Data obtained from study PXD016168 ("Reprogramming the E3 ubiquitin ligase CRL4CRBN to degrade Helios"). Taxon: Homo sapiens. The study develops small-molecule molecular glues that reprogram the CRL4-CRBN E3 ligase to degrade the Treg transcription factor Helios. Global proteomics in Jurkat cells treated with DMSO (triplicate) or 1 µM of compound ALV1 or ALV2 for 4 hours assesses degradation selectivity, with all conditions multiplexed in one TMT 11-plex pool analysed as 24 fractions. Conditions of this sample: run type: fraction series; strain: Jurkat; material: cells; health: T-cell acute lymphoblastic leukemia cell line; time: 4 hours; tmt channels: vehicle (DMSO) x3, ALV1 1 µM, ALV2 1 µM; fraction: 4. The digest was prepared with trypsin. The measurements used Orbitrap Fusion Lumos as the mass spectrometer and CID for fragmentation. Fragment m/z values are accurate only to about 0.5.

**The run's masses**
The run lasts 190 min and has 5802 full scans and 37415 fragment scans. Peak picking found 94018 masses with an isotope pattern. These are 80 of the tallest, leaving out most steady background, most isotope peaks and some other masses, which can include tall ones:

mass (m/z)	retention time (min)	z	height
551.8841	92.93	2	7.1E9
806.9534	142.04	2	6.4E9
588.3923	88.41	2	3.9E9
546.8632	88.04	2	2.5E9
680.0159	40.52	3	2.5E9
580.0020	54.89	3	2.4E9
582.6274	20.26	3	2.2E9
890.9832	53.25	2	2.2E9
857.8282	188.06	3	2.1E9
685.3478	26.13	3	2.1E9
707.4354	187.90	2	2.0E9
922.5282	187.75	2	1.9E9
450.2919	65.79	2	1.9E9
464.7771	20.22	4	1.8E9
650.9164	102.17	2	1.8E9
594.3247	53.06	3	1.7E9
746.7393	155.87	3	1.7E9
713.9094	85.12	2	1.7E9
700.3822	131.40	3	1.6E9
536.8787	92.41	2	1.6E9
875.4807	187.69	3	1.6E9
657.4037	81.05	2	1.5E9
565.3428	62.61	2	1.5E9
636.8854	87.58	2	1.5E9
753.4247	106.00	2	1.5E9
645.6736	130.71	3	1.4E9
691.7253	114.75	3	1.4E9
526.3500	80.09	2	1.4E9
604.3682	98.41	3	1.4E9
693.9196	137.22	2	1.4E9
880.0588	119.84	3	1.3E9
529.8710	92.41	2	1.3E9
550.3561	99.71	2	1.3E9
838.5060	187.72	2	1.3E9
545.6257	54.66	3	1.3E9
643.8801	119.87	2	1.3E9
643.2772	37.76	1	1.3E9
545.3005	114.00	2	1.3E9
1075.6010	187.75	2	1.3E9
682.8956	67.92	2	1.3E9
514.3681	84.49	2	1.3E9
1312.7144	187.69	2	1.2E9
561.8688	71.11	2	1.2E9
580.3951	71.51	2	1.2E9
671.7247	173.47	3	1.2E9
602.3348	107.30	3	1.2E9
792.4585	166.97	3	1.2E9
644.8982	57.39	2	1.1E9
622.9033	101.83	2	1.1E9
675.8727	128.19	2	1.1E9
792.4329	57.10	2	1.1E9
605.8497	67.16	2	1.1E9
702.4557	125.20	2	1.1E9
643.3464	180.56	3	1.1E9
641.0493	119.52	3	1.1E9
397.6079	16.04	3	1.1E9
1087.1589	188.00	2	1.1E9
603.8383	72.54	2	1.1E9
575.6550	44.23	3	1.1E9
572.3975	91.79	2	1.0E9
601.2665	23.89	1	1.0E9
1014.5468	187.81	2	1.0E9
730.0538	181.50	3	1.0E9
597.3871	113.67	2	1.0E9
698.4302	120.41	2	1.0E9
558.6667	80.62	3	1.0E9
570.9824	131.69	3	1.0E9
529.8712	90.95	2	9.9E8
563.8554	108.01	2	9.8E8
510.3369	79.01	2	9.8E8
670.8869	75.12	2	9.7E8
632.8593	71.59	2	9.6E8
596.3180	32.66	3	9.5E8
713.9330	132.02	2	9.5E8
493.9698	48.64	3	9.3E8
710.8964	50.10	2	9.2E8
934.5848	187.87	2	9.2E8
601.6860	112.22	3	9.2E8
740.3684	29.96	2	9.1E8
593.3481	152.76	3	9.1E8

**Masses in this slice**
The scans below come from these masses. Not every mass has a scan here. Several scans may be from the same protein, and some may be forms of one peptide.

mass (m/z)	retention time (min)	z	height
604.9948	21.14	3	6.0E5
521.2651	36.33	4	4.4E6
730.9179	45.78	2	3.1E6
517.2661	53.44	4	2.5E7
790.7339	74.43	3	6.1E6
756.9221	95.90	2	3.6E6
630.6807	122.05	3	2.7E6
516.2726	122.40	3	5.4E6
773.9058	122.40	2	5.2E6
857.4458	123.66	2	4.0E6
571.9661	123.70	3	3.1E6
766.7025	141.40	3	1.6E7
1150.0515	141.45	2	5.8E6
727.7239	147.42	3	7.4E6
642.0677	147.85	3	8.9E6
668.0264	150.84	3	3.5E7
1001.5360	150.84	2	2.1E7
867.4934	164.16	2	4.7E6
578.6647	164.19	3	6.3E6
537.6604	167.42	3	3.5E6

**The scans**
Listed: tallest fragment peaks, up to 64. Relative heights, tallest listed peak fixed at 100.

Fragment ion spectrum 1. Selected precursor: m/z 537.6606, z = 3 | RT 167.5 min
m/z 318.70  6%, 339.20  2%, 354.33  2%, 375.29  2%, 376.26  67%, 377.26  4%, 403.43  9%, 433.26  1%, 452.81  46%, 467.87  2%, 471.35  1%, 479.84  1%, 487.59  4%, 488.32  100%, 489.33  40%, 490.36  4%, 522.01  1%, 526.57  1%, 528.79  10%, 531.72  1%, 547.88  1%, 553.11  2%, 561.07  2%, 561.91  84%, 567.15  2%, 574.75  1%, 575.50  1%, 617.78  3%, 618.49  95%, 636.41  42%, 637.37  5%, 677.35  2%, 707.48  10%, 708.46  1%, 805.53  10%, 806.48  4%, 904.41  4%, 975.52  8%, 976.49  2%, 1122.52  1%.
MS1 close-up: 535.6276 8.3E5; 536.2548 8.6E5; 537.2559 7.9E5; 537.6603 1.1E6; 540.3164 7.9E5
Top hit: [TMT6plex]-VNSFQVAFLK[TMT6plex] - firm, 99%
Interpreted peaks: y(3)²⁺ at 318.70 | b(4)²⁺ at 339.20 | y(4)²⁺ at 354.33 | y(1) at 376.26 | y(1)+i at 377.26 | b(5)²⁺ at 403.43 | b(6)²⁺ at 452.81 | b(7)²⁺ at 488.32 | y(2) at 489.33 | y(2)+i at 490.36 | b(8)²⁺ at 561.91 | b(9)²⁺ at 618.49 | y(3) at 636.41 | y(3)+i at 637.37 | b(4) at 677.35 | y(4) at 707.48 | y(4)+i at 708.46 | b(5) at 805.53 | b(6) at 904.41 | b(7) at 975.52 | b(7)+i at 976.49

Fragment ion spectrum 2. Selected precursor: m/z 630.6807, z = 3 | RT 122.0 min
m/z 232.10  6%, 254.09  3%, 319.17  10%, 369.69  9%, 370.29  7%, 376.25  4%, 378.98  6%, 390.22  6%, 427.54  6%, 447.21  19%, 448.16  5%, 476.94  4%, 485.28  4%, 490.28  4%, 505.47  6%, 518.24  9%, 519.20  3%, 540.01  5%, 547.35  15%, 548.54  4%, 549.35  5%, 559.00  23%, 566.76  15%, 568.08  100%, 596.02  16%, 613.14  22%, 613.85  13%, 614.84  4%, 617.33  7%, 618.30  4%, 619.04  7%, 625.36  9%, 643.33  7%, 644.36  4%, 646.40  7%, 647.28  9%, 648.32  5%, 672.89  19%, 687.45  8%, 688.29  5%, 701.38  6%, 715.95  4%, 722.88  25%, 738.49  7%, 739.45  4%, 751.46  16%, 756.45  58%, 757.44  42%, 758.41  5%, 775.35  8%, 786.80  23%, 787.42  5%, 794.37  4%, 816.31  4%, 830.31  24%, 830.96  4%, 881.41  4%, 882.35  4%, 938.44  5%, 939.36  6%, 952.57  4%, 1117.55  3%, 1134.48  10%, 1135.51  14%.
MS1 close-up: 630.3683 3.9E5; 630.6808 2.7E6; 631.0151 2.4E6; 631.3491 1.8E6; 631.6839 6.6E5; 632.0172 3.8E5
Top hit: [TMT6plex]-AAIASIPVGSFEAGASGR - firm, 99%
Interpreted peaks: y(2) at 232.10 | y(3) at 319.17 | y(4) at 390.22 | y(5) at 447.21 | y(5)+i at 448.16 | b(3) at 485.28 | b(9)²⁺ at 505.47 | y(6) at 518.24 | y(12)-H2O²⁺ at 559.00 | y(12)²⁺ at 568.08 | b(11)-H2O²⁺ or b(11)-NH3²⁺ at 613.85 | b(5)-H2O at 625.36 | b(5) at 643.33 | b(5)+i at 644.36 | y(7) at 647.28 | y(7)+i at 648.32 | b(13)²⁺ at 722.88 | b(6)-H2O at 738.49 | b(6)-H2O+i at 739.45 | b(6) at 756.45 | y(8) at 794.37 | b(16)²⁺ at 830.31 | y(9) at 881.41 | y(10) at 938.44 | b(8) at 952.57 | y(12) at 1134.48

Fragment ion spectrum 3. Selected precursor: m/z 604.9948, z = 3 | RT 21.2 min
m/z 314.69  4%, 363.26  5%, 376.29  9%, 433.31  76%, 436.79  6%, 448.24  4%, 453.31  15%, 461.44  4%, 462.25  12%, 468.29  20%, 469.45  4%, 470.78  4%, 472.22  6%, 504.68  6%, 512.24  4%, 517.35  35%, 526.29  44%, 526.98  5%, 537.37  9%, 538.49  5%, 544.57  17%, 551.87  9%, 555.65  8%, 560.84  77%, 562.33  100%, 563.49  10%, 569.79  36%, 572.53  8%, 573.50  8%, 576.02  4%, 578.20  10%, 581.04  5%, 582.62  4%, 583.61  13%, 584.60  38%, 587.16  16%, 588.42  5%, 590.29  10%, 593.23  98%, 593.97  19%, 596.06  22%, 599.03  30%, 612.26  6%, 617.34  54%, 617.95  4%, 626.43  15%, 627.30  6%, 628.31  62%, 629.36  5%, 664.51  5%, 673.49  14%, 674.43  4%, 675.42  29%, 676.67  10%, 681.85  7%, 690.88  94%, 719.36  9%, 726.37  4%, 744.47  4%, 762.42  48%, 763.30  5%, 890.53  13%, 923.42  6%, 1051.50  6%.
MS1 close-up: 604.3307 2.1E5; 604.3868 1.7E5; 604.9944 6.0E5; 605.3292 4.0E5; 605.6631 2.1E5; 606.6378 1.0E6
Top hit: [TMT6plex]-THC[Carbamidomethyl]PPTQSLEGK[TMT6plex] - firm, 99%
Interpreted peaks: b(3)²⁺ at 314.69 | b(4)²⁺ at 363.26 | y(1) at 376.29 | y(2) at 433.31 | y(6)-H2O²⁺ at 436.79 | b(6)-H2O²⁺ at 453.31 | b(6)²⁺ at 462.25 | b(2) at 468.29 | b(2)+i at 469.45 | b(7)-H2O²⁺ at 517.35 | b(7)²⁺ at 526.29 | b(8)-H2O²⁺ at 560.84 | y(3) at 562.33 | y(3)+i at 563.49 | b(8)²⁺ at 569.79 | y(9)²⁺ at 593.23 | p-H2O³⁺ at 599.03 | b(9)-H2O²⁺ at 617.34 | b(9)²⁺ at 626.43 | b(3) at 628.31 | b(3)+i at 629.36 | y(10)²⁺ at 673.49 | y(4) at 675.42 | b(10)-H2O²⁺ at 681.85 | b(10)²⁺ at 690.88 | b(11)²⁺ at 719.36 | y(5)-H2O at 744.47 | y(5) at 762.42 | y(5)+i at 763.30 | y(6) at 890.53 | b(6) at 923.42 | b(7) at 1051.50

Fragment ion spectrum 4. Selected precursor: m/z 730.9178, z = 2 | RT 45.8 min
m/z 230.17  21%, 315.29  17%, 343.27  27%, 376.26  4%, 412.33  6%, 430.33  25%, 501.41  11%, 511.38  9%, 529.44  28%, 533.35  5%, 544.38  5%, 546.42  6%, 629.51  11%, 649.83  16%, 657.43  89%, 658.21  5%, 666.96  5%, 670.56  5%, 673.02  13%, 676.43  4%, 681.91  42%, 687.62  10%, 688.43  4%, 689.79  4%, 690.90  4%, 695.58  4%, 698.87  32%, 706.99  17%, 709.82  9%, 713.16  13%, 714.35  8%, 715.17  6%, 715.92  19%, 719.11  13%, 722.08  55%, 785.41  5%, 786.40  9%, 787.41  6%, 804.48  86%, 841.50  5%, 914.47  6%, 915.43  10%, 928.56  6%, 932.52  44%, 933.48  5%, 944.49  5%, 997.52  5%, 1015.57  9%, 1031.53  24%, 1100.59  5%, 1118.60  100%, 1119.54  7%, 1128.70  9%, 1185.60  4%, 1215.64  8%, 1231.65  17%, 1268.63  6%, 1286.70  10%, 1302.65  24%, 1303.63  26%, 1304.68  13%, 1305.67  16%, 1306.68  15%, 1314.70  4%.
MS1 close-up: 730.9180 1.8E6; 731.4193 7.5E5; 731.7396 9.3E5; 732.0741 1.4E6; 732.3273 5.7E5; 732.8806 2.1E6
Top hit: [TMT6plex]-ISVQPSSSLSAR - firm, 99%
Interpreted peaks: a(1) at 315.29 | b(1) at 343.27 | b(2)-H2O at 412.33 | b(2) at 430.33 | a(3) at 501.41 | b(3)-H2O at 511.38 | b(3) at 529.44 | y(5) at 533.35 | a(4) at 629.51 | b(4) at 657.43 | p-H2O²⁺ at 722.08 | y(8)-H2O at 786.40 | y(8) at 804.48 | b(6) at 841.50 | y(9)-H2O at 914.47 | y(9)-NH3 at 915.43 | b(7) at 928.56 | y(9) at 932.52 | y(9)+i at 933.48 | b(8)-H2O at 997.52 | b(8) at 1015.57 | y(10) at 1031.53 | y(11)-H2O at 1100.59 | y(11) at 1118.60 | y(11)+i at 1119.54 | b(9) at 1128.70 | b(10) at 1215.64 | b(11)-H2O at 1268.63 | b(11) at 1286.70

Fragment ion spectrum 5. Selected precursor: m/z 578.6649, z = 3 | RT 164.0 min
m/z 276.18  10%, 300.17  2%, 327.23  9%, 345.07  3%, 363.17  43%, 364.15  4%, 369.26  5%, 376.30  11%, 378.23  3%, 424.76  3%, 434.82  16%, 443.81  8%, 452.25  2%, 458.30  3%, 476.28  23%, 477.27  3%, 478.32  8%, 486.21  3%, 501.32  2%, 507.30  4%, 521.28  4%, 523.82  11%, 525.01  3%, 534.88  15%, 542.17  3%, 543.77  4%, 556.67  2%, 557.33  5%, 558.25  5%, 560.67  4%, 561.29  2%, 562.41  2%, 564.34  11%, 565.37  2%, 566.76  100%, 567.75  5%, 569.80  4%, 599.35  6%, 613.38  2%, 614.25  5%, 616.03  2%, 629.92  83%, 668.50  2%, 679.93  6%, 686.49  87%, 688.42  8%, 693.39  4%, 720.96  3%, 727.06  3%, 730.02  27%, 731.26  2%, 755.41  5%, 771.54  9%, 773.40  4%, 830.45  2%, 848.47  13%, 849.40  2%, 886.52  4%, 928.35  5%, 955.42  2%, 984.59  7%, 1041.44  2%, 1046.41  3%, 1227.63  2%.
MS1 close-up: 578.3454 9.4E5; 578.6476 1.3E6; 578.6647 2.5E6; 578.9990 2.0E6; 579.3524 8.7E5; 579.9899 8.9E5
Top hit: [TMT6plex]-AGAGLSSLC[Carbamidomethyl]LVLSTR - firm, 99%
Interpreted peaks: y(2) at 276.18 | y(3) at 363.17 | y(3)+i at 364.15 | b(7)-H2O²⁺ at 378.23 | y(7)²⁺ at 424.76 | b(8)-H2O²⁺ at 434.82 | b(8)²⁺ at 443.81 | y(4) at 476.28 | y(4)+i at 477.27 | b(4) at 486.21 | b(9)²⁺ at 523.82 | y(5)-H2O at 557.33 | b(5) at 599.35 | b(11)²⁺ at 629.92 | b(12)²⁺ or b(6) at 686.49 | y(6) at 688.42 | b(13)²⁺ at 730.02 | b(7)-H2O at 755.41 | b(14)-H2O²⁺ at 771.54 | b(7) at 773.40 | y(7) at 848.47 | y(7)+i at 849.40 | b(8) at 886.52

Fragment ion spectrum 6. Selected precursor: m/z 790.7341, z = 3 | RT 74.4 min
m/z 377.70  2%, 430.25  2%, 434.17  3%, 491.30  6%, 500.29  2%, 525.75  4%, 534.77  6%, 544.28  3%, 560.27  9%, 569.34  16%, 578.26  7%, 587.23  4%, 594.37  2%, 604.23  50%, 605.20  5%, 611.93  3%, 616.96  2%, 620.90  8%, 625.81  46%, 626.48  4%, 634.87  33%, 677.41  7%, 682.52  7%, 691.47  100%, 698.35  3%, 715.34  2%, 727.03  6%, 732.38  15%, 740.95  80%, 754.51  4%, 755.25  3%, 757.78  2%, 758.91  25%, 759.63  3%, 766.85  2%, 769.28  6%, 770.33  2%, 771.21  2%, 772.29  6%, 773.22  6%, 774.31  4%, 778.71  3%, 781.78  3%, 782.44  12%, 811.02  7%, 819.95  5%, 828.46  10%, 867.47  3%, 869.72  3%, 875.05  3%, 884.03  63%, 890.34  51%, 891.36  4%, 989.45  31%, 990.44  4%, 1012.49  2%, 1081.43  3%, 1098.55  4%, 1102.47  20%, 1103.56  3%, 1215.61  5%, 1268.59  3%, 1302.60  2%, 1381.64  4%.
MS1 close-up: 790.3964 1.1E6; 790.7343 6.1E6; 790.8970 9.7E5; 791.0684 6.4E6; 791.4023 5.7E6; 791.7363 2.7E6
Top hit: [TMT6plex]-LGGHC[Carbamidomethyl]LNSSLLVTGQPC[Carbamidomethyl]GDR - firm, 99%
Interpreted peaks: b(7)²⁺ at 491.30 | b(8)²⁺ at 534.77 | b(9)-H2O²⁺ at 569.34 | b(9)²⁺ at 578.26 | y(5)-NH3 at 587.23 | b(4) at 594.37 | y(5) at 604.23 | y(5)+i at 605.20 | b(10)-H2O²⁺ at 625.81 | b(10)²⁺ at 634.87 | b(11)²⁺ at 691.47 | y(6) at 732.38 | b(12)²⁺ at 740.95 | b(5) at 754.51 | y(7)-NH3 at 772.29 | b(13)-H2O²⁺ at 782.44 | b(14)²⁺ at 819.95 | b(6) at 867.47 | b(15)²⁺ at 884.03 | y(8) at 890.34 | y(8)+i at 891.36 | y(9) at 989.45 | y(9)+i at 990.44 | b(17)²⁺ at 1012.49 | b(19)²⁺ at 1098.55 | y(10) at 1102.47 | y(10)+i at 1103.56 | y(11) at 1215.61 | b(10) at 1268.59 | y(12) at 1302.60 | b(11) at 1381.64

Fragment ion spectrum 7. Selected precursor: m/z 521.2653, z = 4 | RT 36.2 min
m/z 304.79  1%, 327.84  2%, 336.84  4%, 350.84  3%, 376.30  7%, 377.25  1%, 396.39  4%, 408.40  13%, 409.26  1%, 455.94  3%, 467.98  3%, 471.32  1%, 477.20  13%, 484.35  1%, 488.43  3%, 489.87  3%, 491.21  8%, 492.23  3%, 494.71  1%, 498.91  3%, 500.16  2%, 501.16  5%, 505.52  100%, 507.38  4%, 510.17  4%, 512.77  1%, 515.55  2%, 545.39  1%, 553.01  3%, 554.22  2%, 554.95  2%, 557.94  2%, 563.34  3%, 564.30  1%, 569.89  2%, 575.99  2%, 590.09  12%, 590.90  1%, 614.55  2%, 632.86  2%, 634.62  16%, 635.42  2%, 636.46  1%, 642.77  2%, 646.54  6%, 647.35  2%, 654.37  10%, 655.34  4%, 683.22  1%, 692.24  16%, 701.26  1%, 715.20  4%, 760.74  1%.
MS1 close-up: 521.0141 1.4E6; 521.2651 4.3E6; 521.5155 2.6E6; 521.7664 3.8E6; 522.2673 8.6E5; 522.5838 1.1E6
Top hit: [TMT6plex]-VSM[Oxidation]HDYEALHYDK[TMT6plex] - firm, 99%
Interpreted peaks: y(1) at 376.30 | y(1)+i at 377.25 | b(5)²⁺ at 408.40 | b(10)³⁺ at 477.20 | y(6)²⁺ at 488.43 | b(6)²⁺ at 489.87 | y(2) at 491.21 | y(2)+i at 492.23 | y(7)²⁺ at 553.01 | b(3) at 563.34 | b(3)+i at 564.30 | b(8)²⁺ at 590.09 | y(8)²⁺ at 634.62 | b(9)²⁺ at 646.54 | y(3) at 654.37 | y(3)+i at 655.34 | y(9)²⁺ at 692.24

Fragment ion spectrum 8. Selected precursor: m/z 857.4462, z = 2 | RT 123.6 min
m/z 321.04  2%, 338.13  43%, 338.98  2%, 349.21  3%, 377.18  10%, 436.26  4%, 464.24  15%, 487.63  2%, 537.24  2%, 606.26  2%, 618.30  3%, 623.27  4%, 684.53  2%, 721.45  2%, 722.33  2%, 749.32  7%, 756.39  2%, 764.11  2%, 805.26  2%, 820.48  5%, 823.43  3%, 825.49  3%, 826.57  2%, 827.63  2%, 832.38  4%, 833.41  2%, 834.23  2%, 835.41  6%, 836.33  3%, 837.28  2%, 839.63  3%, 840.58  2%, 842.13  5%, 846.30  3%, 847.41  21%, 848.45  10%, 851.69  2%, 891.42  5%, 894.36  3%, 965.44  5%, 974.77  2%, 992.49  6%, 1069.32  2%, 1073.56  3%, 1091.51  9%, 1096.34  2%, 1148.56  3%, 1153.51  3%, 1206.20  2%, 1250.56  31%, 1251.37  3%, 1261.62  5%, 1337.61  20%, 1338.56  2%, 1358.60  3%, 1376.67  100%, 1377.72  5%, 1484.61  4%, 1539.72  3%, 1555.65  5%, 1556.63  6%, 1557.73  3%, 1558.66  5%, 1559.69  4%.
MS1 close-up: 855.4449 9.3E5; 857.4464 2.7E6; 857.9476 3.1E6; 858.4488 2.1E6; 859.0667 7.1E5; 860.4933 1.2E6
Top hit: [TMT6plex]-FSPGMAATVGIDYR - firm, 99%
Interpreted peaks: y(2)-NH3 at 321.04 | y(2) at 338.13 | a(1) at 349.21 | b(1) at 377.18 | a(2) at 436.26 | b(2) at 464.24 | y(5)-NH3 at 606.26 | b(4) at 618.30 | y(5) at 623.27 | y(6) at 722.33 | b(5) at 749.32 | b(6) at 820.48 | y(7) at 823.43 | b(7) at 891.42 | y(8) at 894.36 | y(9) at 965.44 | b(8) at 992.49 | b(9)-H2O at 1073.56 | b(9) at 1091.51 | b(10) at 1148.56 | y(11) at 1153.51 | y(12) at 1250.56 | y(12)+i at 1251.37 | b(11) at 1261.62 | y(13) at 1337.61 | y(13)+i at 1338.56 | b(12)-H2O at 1358.60 | b(12) at 1376.67 | b(12)+i at 1377.72 | b(13) at 1539.72

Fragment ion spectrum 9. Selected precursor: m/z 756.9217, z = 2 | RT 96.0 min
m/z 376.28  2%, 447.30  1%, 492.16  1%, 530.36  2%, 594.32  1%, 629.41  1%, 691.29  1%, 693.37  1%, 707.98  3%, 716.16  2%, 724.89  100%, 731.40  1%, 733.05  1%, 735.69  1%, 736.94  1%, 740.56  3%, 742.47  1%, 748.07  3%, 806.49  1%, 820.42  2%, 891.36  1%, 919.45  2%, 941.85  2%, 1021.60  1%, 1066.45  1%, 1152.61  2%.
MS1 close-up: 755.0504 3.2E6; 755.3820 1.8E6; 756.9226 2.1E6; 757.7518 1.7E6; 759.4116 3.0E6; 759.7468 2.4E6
Top hit: [TMT6plex]-MMTNLVM[Oxidation]AK[TMT6plex] - good, 90%
Interpreted peaks: y(1) at 376.28 | y(2) at 447.30 | y(3) at 594.32 | p-H2O²⁺ at 748.07 | b(5) at 820.42 | b(6) at 919.45

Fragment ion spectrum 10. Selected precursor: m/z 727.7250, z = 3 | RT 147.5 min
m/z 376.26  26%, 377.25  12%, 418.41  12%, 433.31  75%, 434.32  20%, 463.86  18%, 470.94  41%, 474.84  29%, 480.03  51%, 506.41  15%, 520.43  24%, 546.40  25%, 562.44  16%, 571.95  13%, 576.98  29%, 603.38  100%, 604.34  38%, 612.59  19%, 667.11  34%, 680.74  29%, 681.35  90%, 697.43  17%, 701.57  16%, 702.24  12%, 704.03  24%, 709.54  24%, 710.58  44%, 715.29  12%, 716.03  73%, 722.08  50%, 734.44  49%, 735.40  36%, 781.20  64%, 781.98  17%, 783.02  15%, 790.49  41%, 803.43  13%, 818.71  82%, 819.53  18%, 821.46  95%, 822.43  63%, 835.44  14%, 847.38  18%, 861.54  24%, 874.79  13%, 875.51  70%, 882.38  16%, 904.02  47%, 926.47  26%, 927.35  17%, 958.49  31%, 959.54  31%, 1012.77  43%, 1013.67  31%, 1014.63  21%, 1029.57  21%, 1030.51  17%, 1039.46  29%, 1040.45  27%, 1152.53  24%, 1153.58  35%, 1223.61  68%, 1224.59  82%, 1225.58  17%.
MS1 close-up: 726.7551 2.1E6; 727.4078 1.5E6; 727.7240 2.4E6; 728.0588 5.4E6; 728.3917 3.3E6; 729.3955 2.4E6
Top hit: [TMT6plex]-TSSGFGC[Carbamidomethyl]ILAHSMGLGK[TMT6plex] - firm, 99%
Interpreted peaks: y(1) at 376.26 | y(2) at 433.31 | y(2)+i at 434.32 | y(8)-H2O²⁺ at 506.41 | b(8)²⁺ at 520.43 | y(3) at 546.40 | y(9)²⁺ at 571.95 | b(9)²⁺ at 576.98 | y(4) at 603.38 | y(4)+i at 604.34 | b(10)²⁺ at 612.59 | b(11)²⁺ at 680.74 | b(12)-H2O²⁺ at 715.29 | p-H2O³⁺ at 722.08 | y(5) at 734.44 | y(6)-H2O at 803.43 | b(14)²⁺ at 818.71 | y(6) at 821.46 | y(6)+i at 822.43 | b(15)²⁺ at 874.79 | y(15)²⁺ at 882.38 | b(7) or y(16)²⁺ at 926.47 | y(7) at 958.49 | y(8) at 1029.57 | y(8)+i at 1030.51 | b(8) at 1039.46 | b(9) at 1152.53 | b(10) at 1223.61

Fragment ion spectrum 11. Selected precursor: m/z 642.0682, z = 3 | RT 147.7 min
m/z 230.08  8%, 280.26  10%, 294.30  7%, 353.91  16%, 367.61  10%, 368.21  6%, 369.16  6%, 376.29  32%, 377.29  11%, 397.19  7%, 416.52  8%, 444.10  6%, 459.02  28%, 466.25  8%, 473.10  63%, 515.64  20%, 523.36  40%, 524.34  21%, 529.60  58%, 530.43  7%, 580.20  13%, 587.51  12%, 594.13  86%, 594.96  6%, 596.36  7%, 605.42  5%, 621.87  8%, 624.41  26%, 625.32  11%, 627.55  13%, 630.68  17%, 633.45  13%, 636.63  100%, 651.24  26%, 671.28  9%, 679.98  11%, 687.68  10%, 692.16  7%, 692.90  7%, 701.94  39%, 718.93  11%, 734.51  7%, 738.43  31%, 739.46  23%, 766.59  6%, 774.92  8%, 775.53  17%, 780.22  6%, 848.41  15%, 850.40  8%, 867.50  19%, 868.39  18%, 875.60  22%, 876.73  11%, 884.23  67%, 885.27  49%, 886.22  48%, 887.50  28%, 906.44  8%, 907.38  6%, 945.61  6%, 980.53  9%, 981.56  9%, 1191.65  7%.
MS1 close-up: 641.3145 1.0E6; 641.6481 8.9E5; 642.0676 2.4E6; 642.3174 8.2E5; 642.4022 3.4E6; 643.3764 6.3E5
Top hit: [TMT6plex]-K[TMT6plex]FPLLENTFK[TMT6plex] - firm, 99%
Interpreted peaks: b(1)²⁺ at 294.30 | y(1) at 376.29 | y(1)+i at 377.29 | b(3)²⁺ at 416.52 | b(4)²⁺ at 473.10 | y(2) at 523.36 | b(5)²⁺ at 529.60 | b(1) at 587.51 | b(6)²⁺ at 594.13 | y(3) at 624.41 | y(3)+i at 625.32 | b(7)²⁺ at 651.24 | b(2) at 734.51 | y(4) at 738.43 | b(9)²⁺ at 774.92 | y(5)-NH3 at 850.40 | y(5) at 867.50 | y(6) at 980.53

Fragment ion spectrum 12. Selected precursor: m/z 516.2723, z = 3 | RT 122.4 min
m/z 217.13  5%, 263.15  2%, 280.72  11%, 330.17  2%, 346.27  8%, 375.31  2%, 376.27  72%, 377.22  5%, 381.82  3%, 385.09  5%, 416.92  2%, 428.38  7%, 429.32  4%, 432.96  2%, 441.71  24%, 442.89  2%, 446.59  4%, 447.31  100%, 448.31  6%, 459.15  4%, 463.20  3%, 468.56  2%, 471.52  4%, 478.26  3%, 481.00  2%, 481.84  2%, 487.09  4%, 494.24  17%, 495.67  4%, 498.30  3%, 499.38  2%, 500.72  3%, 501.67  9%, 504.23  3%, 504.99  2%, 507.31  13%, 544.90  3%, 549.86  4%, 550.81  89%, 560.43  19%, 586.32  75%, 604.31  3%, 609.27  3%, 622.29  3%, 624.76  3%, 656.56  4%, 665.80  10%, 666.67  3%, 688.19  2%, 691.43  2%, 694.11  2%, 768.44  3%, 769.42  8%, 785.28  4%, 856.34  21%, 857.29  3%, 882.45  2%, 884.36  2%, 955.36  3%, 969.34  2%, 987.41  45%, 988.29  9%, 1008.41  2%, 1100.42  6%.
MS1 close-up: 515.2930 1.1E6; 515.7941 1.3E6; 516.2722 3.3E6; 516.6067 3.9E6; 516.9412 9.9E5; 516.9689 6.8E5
Top hit: SEIEYYAMLAK[TMT6plex] - firm, 99%
Interpreted peaks: b(2) at 217.13 | y(3)²⁺ at 280.72 | b(3) at 330.17 | y(4)²⁺ at 346.27 | y(1) at 376.27 | y(1)+i at 377.22 | y(5)²⁺ at 381.82 | y(2) at 447.31 | y(2)+i at 448.31 | b(4) at 459.15 | y(6)²⁺ at 463.20 | b(8)²⁺ at 494.24 | y(7)²⁺ at 544.90 | b(9)²⁺ at 550.81 | y(3) at 560.43 | b(10)²⁺ at 586.32 | y(8)²⁺ at 609.27 | b(5) at 622.29 | y(9)²⁺ at 665.80 | y(4) at 691.43 | b(6) at 785.28 | b(7) at 856.34 | b(7)+i at 857.29 | b(8) at 987.41 | b(8)+i at 988.29 | b(9) at 1100.42

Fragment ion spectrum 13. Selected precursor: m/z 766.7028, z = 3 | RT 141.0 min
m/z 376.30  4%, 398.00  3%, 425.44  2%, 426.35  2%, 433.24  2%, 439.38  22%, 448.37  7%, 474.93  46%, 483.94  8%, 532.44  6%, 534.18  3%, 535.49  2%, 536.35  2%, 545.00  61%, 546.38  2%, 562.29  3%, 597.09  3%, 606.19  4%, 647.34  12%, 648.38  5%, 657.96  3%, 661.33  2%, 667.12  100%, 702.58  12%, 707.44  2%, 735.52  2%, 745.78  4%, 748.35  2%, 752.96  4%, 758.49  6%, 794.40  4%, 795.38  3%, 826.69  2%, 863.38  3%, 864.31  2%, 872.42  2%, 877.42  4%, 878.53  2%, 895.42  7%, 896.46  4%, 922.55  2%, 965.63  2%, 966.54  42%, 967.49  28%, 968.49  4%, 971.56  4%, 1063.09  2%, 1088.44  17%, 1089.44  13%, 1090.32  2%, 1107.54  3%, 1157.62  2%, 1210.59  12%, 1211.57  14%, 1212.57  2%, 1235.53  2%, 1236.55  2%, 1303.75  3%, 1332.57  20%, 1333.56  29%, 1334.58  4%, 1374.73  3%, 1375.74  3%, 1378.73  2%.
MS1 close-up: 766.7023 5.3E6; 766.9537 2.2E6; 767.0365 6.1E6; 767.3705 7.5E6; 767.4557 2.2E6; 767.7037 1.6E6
Top hit: [TMT6plex]-SC[Carbamidomethyl]GLFTAPFPQDSDELER - firm, 99%
Interpreted peaks: b(7)²⁺ at 483.94 | b(3) at 534.18 | y(9)²⁺ at 545.00 | y(4) at 546.38 | b(4) at 647.34 | b(4)+i at 648.38 | y(5) at 661.33 | y(11)²⁺ at 667.12 | y(12)²⁺ at 702.58 | y(6) at 748.35 | y(13)²⁺ at 752.96 | b(5) at 794.40 | y(7) at 863.38 | y(7)+i at 864.31 | b(6) at 895.42 | b(6)+i at 896.46 | b(7) at 966.54 | b(7)+i at 967.49 | y(9) at 1088.44 | y(9)+i at 1089.44 | b(9) at 1210.59 | y(10) at 1235.53 | y(11) at 1332.57

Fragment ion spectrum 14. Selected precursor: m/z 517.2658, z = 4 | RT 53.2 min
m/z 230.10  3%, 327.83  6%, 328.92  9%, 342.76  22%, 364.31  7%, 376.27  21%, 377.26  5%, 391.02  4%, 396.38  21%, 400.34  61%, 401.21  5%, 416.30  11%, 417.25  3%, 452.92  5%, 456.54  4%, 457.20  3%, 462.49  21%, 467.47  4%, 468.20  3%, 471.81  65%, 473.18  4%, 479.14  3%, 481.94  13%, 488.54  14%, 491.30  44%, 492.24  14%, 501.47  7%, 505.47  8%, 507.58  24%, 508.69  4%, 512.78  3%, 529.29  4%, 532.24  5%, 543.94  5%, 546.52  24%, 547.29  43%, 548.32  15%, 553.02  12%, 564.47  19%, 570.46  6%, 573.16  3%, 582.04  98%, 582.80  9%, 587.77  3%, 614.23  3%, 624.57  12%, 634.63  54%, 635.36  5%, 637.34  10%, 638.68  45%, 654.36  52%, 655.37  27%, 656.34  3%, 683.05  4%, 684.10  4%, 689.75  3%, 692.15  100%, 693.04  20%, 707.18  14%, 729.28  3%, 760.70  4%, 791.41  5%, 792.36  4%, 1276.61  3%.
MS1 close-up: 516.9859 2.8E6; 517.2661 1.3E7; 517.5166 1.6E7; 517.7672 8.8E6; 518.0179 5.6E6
Against scan 7, the neutral mass is about 16.00 Da lighter. The peaks in common include that scan's y(1), y(2), y(3), y(6)²⁺, y(7)²⁺, y(8)²⁺ and y(9)²⁺. Shifted by that mass, divided by the ion's charge: that scan's b(3) to 547.29, b(5)²⁺ to 400.34, b(6)²⁺ to 481.94, b(8)²⁺ to 582.04, b(9)²⁺ to 638.68.
Top hit: [TMT6plex]-VSMHDYEALHYDK[TMT6plex] - firm, 99%
Interpreted peaks: y(3)²⁺ at 327.83 | b(4)²⁺ at 342.76 | y(1) at 376.27 | y(1)+i at 377.26 | y(4)²⁺ at 396.38 | b(5)²⁺ at 400.34 | b(2) at 416.30 | b(2)+i at 417.25 | y(5)²⁺ at 452.92 | b(10)³⁺ at 471.81 | b(6)²⁺ at 481.94 | y(6)²⁺ at 488.54 | y(2) at 491.30 | y(2)+i at 492.24 | y(10)³⁺ at 507.58 | b(3)-H2O at 529.29 | b(7)²⁺ at 546.52 | b(3) at 547.29 | b(3)+i at 548.32 | y(7)²⁺ at 553.02 | b(12)³⁺ at 564.47 | b(8)²⁺ at 582.04 | y(8)²⁺ at 634.63 | y(3)-NH3 at 637.34 | b(9)²⁺ at 638.68 | y(3) at 654.36 | y(3)+i at 655.37 | y(9)²⁺ at 692.15 | b(10)²⁺ at 707.18 | y(10)²⁺ at 760.70 | y(4) at 791.41

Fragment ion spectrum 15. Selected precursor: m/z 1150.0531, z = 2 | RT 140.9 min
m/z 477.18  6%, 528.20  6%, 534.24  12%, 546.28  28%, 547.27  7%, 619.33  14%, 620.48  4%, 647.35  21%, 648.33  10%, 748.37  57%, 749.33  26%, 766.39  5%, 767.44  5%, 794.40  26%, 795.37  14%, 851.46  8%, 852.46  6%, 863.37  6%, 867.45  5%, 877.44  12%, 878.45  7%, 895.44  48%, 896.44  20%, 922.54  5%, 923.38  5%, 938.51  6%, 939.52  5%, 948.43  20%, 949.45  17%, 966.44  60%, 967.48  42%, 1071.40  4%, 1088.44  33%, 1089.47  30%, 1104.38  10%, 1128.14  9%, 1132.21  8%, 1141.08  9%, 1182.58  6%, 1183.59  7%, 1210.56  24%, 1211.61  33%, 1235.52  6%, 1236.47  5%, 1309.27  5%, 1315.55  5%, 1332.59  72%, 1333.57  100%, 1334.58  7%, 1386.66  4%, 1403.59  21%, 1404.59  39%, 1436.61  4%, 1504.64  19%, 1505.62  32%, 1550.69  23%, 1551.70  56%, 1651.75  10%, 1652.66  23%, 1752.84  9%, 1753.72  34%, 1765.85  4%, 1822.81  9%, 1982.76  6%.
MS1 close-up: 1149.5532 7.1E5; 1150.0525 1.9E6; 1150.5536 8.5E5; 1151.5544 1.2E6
Top hit: [TMT6plex]-SC[Carbamidomethyl]GLFTAPFPQDSDELER isolated at M+1 - firm, 98%
Interpreted peaks: b(2) at 477.18 | y(4)-H2O at 528.20 | b(3) at 534.24 | y(4) at 546.28 | y(4)+i at 547.27 | a(4) at 619.33 | b(4) at 647.35 | b(4)+i at 648.33 | y(6) at 748.37 | y(6)+i at 749.33 | a(5) at 766.39 | b(5) at 794.40 | b(5)+i at 795.37 | y(7) at 863.37 | a(6) at 867.45 | b(6)-H2O at 877.44 | b(6) at 895.44 | b(6)+i at 896.44 | a(7) at 938.51 | b(7)-H2O at 948.43 | b(7) at 966.44 | b(7)+i at 967.48 | y(9)-NH3 at 1071.40 | y(9) at 1088.44 | a(9) at 1182.58 | b(9) at 1210.56 | y(10) at 1235.52 | y(10)+i at 1236.47 | y(11)-NH3 at 1315.55 | y(11) at 1332.59 | y(12)-NH3 at 1386.66 | y(12) at 1403.59 | y(13) at 1504.64 | b(12) at 1550.69 | y(14) at 1651.75 | b(14) at 1752.84

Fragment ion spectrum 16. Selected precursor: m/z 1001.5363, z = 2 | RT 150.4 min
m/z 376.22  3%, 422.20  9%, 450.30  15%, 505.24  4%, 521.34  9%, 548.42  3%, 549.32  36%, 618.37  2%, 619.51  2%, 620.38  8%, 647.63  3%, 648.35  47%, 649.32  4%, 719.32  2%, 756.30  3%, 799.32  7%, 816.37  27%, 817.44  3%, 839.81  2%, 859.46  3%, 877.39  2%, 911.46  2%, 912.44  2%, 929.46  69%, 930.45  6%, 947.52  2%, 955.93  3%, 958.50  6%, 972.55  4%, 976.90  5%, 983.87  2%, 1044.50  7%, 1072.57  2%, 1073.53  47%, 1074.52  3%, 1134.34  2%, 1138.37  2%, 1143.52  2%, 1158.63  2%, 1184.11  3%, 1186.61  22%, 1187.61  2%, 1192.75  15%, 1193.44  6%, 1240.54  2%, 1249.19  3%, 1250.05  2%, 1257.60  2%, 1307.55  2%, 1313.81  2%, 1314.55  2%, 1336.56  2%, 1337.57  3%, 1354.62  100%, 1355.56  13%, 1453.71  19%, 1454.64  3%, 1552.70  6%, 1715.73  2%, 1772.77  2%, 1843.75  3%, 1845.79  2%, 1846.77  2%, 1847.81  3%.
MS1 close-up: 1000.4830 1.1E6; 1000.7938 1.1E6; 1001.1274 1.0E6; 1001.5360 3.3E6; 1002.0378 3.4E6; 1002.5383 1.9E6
Top hit: [TMT6plex]-GYVVPNVDLPPLC[Carbamidomethyl]SSR - firm, 99%
Interpreted peaks: a(2) at 422.20 | b(2) at 450.30 | a(3) at 521.34 | b(3) at 549.32 | a(4) at 620.38 | b(4) at 648.35 | b(4)+i at 649.32 | y(6) at 719.32 | y(7)-NH3 at 799.32 | y(7) at 816.37 | y(7)+i at 817.44 | b(6) at 859.46 | y(8)-H2O at 911.46 | y(8)-NH3 at 912.44 | y(8) at 929.46 | b(7) at 958.50 | y(9) at 1044.50 | b(8) at 1073.53 | b(8)+i at 1074.52 | y(10) at 1143.52 | b(9) at 1186.61 | b(9)+i at 1187.61 | y(11)-NH3 at 1240.54 | y(11) at 1257.60 | y(12)-NH3 at 1337.57 | y(12) at 1354.62 | y(12)+i at 1355.56 | y(13) at 1453.71 | y(13)+i at 1454.64 | y(14) at 1552.70

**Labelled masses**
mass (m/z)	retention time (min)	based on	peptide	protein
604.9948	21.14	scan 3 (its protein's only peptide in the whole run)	[TMT6plex]-THC[Carbamidomethyl]PPTQSLEGK[TMT6plex]	ZNF414 (rests on one peptide)
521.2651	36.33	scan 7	[TMT6plex]-VSM[Oxidation]HDYEALHYDK[TMT6plex]	DGKZ
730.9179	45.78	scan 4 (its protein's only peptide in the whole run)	[TMT6plex]-ISVQPSSSLSAR	MARCHF7 (rests on one peptide)
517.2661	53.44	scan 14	[TMT6plex]-VSMHDYEALHYDK[TMT6plex]	DGKZ
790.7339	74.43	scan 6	[TMT6plex]-LGGHC[Carbamidomethyl]LNSSLLVTGQPC[Carbamidomethyl]GDR	RAD54L2
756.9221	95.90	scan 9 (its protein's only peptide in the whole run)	[TMT6plex]-MMTNLVM[Oxidation]AK[TMT6plex]	SPAST (rests on one peptide)
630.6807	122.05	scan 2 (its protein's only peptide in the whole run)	[TMT6plex]-AAIASIPVGSFEAGASGR	CIC (rests on one peptide)
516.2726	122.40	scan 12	SEIEYYAMLAK[TMT6plex]	RPL30
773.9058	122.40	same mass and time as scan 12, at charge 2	SEIEYYAMLAK[TMT6plex]	RPL30
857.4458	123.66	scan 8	[TMT6plex]-FSPGMAATVGIDYR	CRACR2A
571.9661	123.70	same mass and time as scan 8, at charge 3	[TMT6plex]-FSPGMAATVGIDYR	CRACR2A
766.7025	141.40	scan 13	[TMT6plex]-SC[Carbamidomethyl]GLFTAPFPQDSDELER	HECTD1
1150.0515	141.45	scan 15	[TMT6plex]-SC[Carbamidomethyl]GLFTAPFPQDSDELER isolated at M+1	HECTD1
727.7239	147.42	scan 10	[TMT6plex]-TSSGFGC[Carbamidomethyl]ILAHSMGLGK[TMT6plex]	RAD54L2
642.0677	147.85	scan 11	[TMT6plex]-K[TMT6plex]FPLLENTFK[TMT6plex]	UBE3D
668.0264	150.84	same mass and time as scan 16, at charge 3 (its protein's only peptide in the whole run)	[TMT6plex]-GYVVPNVDLPPLC[Carbamidomethyl]SSR	EXOSC8 (rests on one peptide)
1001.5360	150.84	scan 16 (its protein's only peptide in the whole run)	[TMT6plex]-GYVVPNVDLPPLC[Carbamidomethyl]SSR	EXOSC8 (rests on one peptide)
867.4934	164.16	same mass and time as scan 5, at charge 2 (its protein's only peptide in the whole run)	[TMT6plex]-AGAGLSSLC[Carbamidomethyl]LVLSTR	DDAH2 (rests on one peptide)
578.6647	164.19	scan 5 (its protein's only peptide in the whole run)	[TMT6plex]-AGAGLSSLC[Carbamidomethyl]LVLSTR	DDAH2 (rests on one peptide)
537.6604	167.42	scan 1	[TMT6plex]-VNSFQVAFLK[TMT6plex]	UBE3D

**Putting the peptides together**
- Scans 1 and 11: 2 peptides of E3 ubiquitin-protein ligase E3D (UBE3D, Q7Z6J8). These scans cover residues 304-313 and 379-388 of its 389 residues.
- Scans 6 and 10: 2 peptides of Helicase ARIP4 (RAD54L2, Q9Y4B4). These scans cover residues 295-311 and 1226-1245 of its 1467 residues.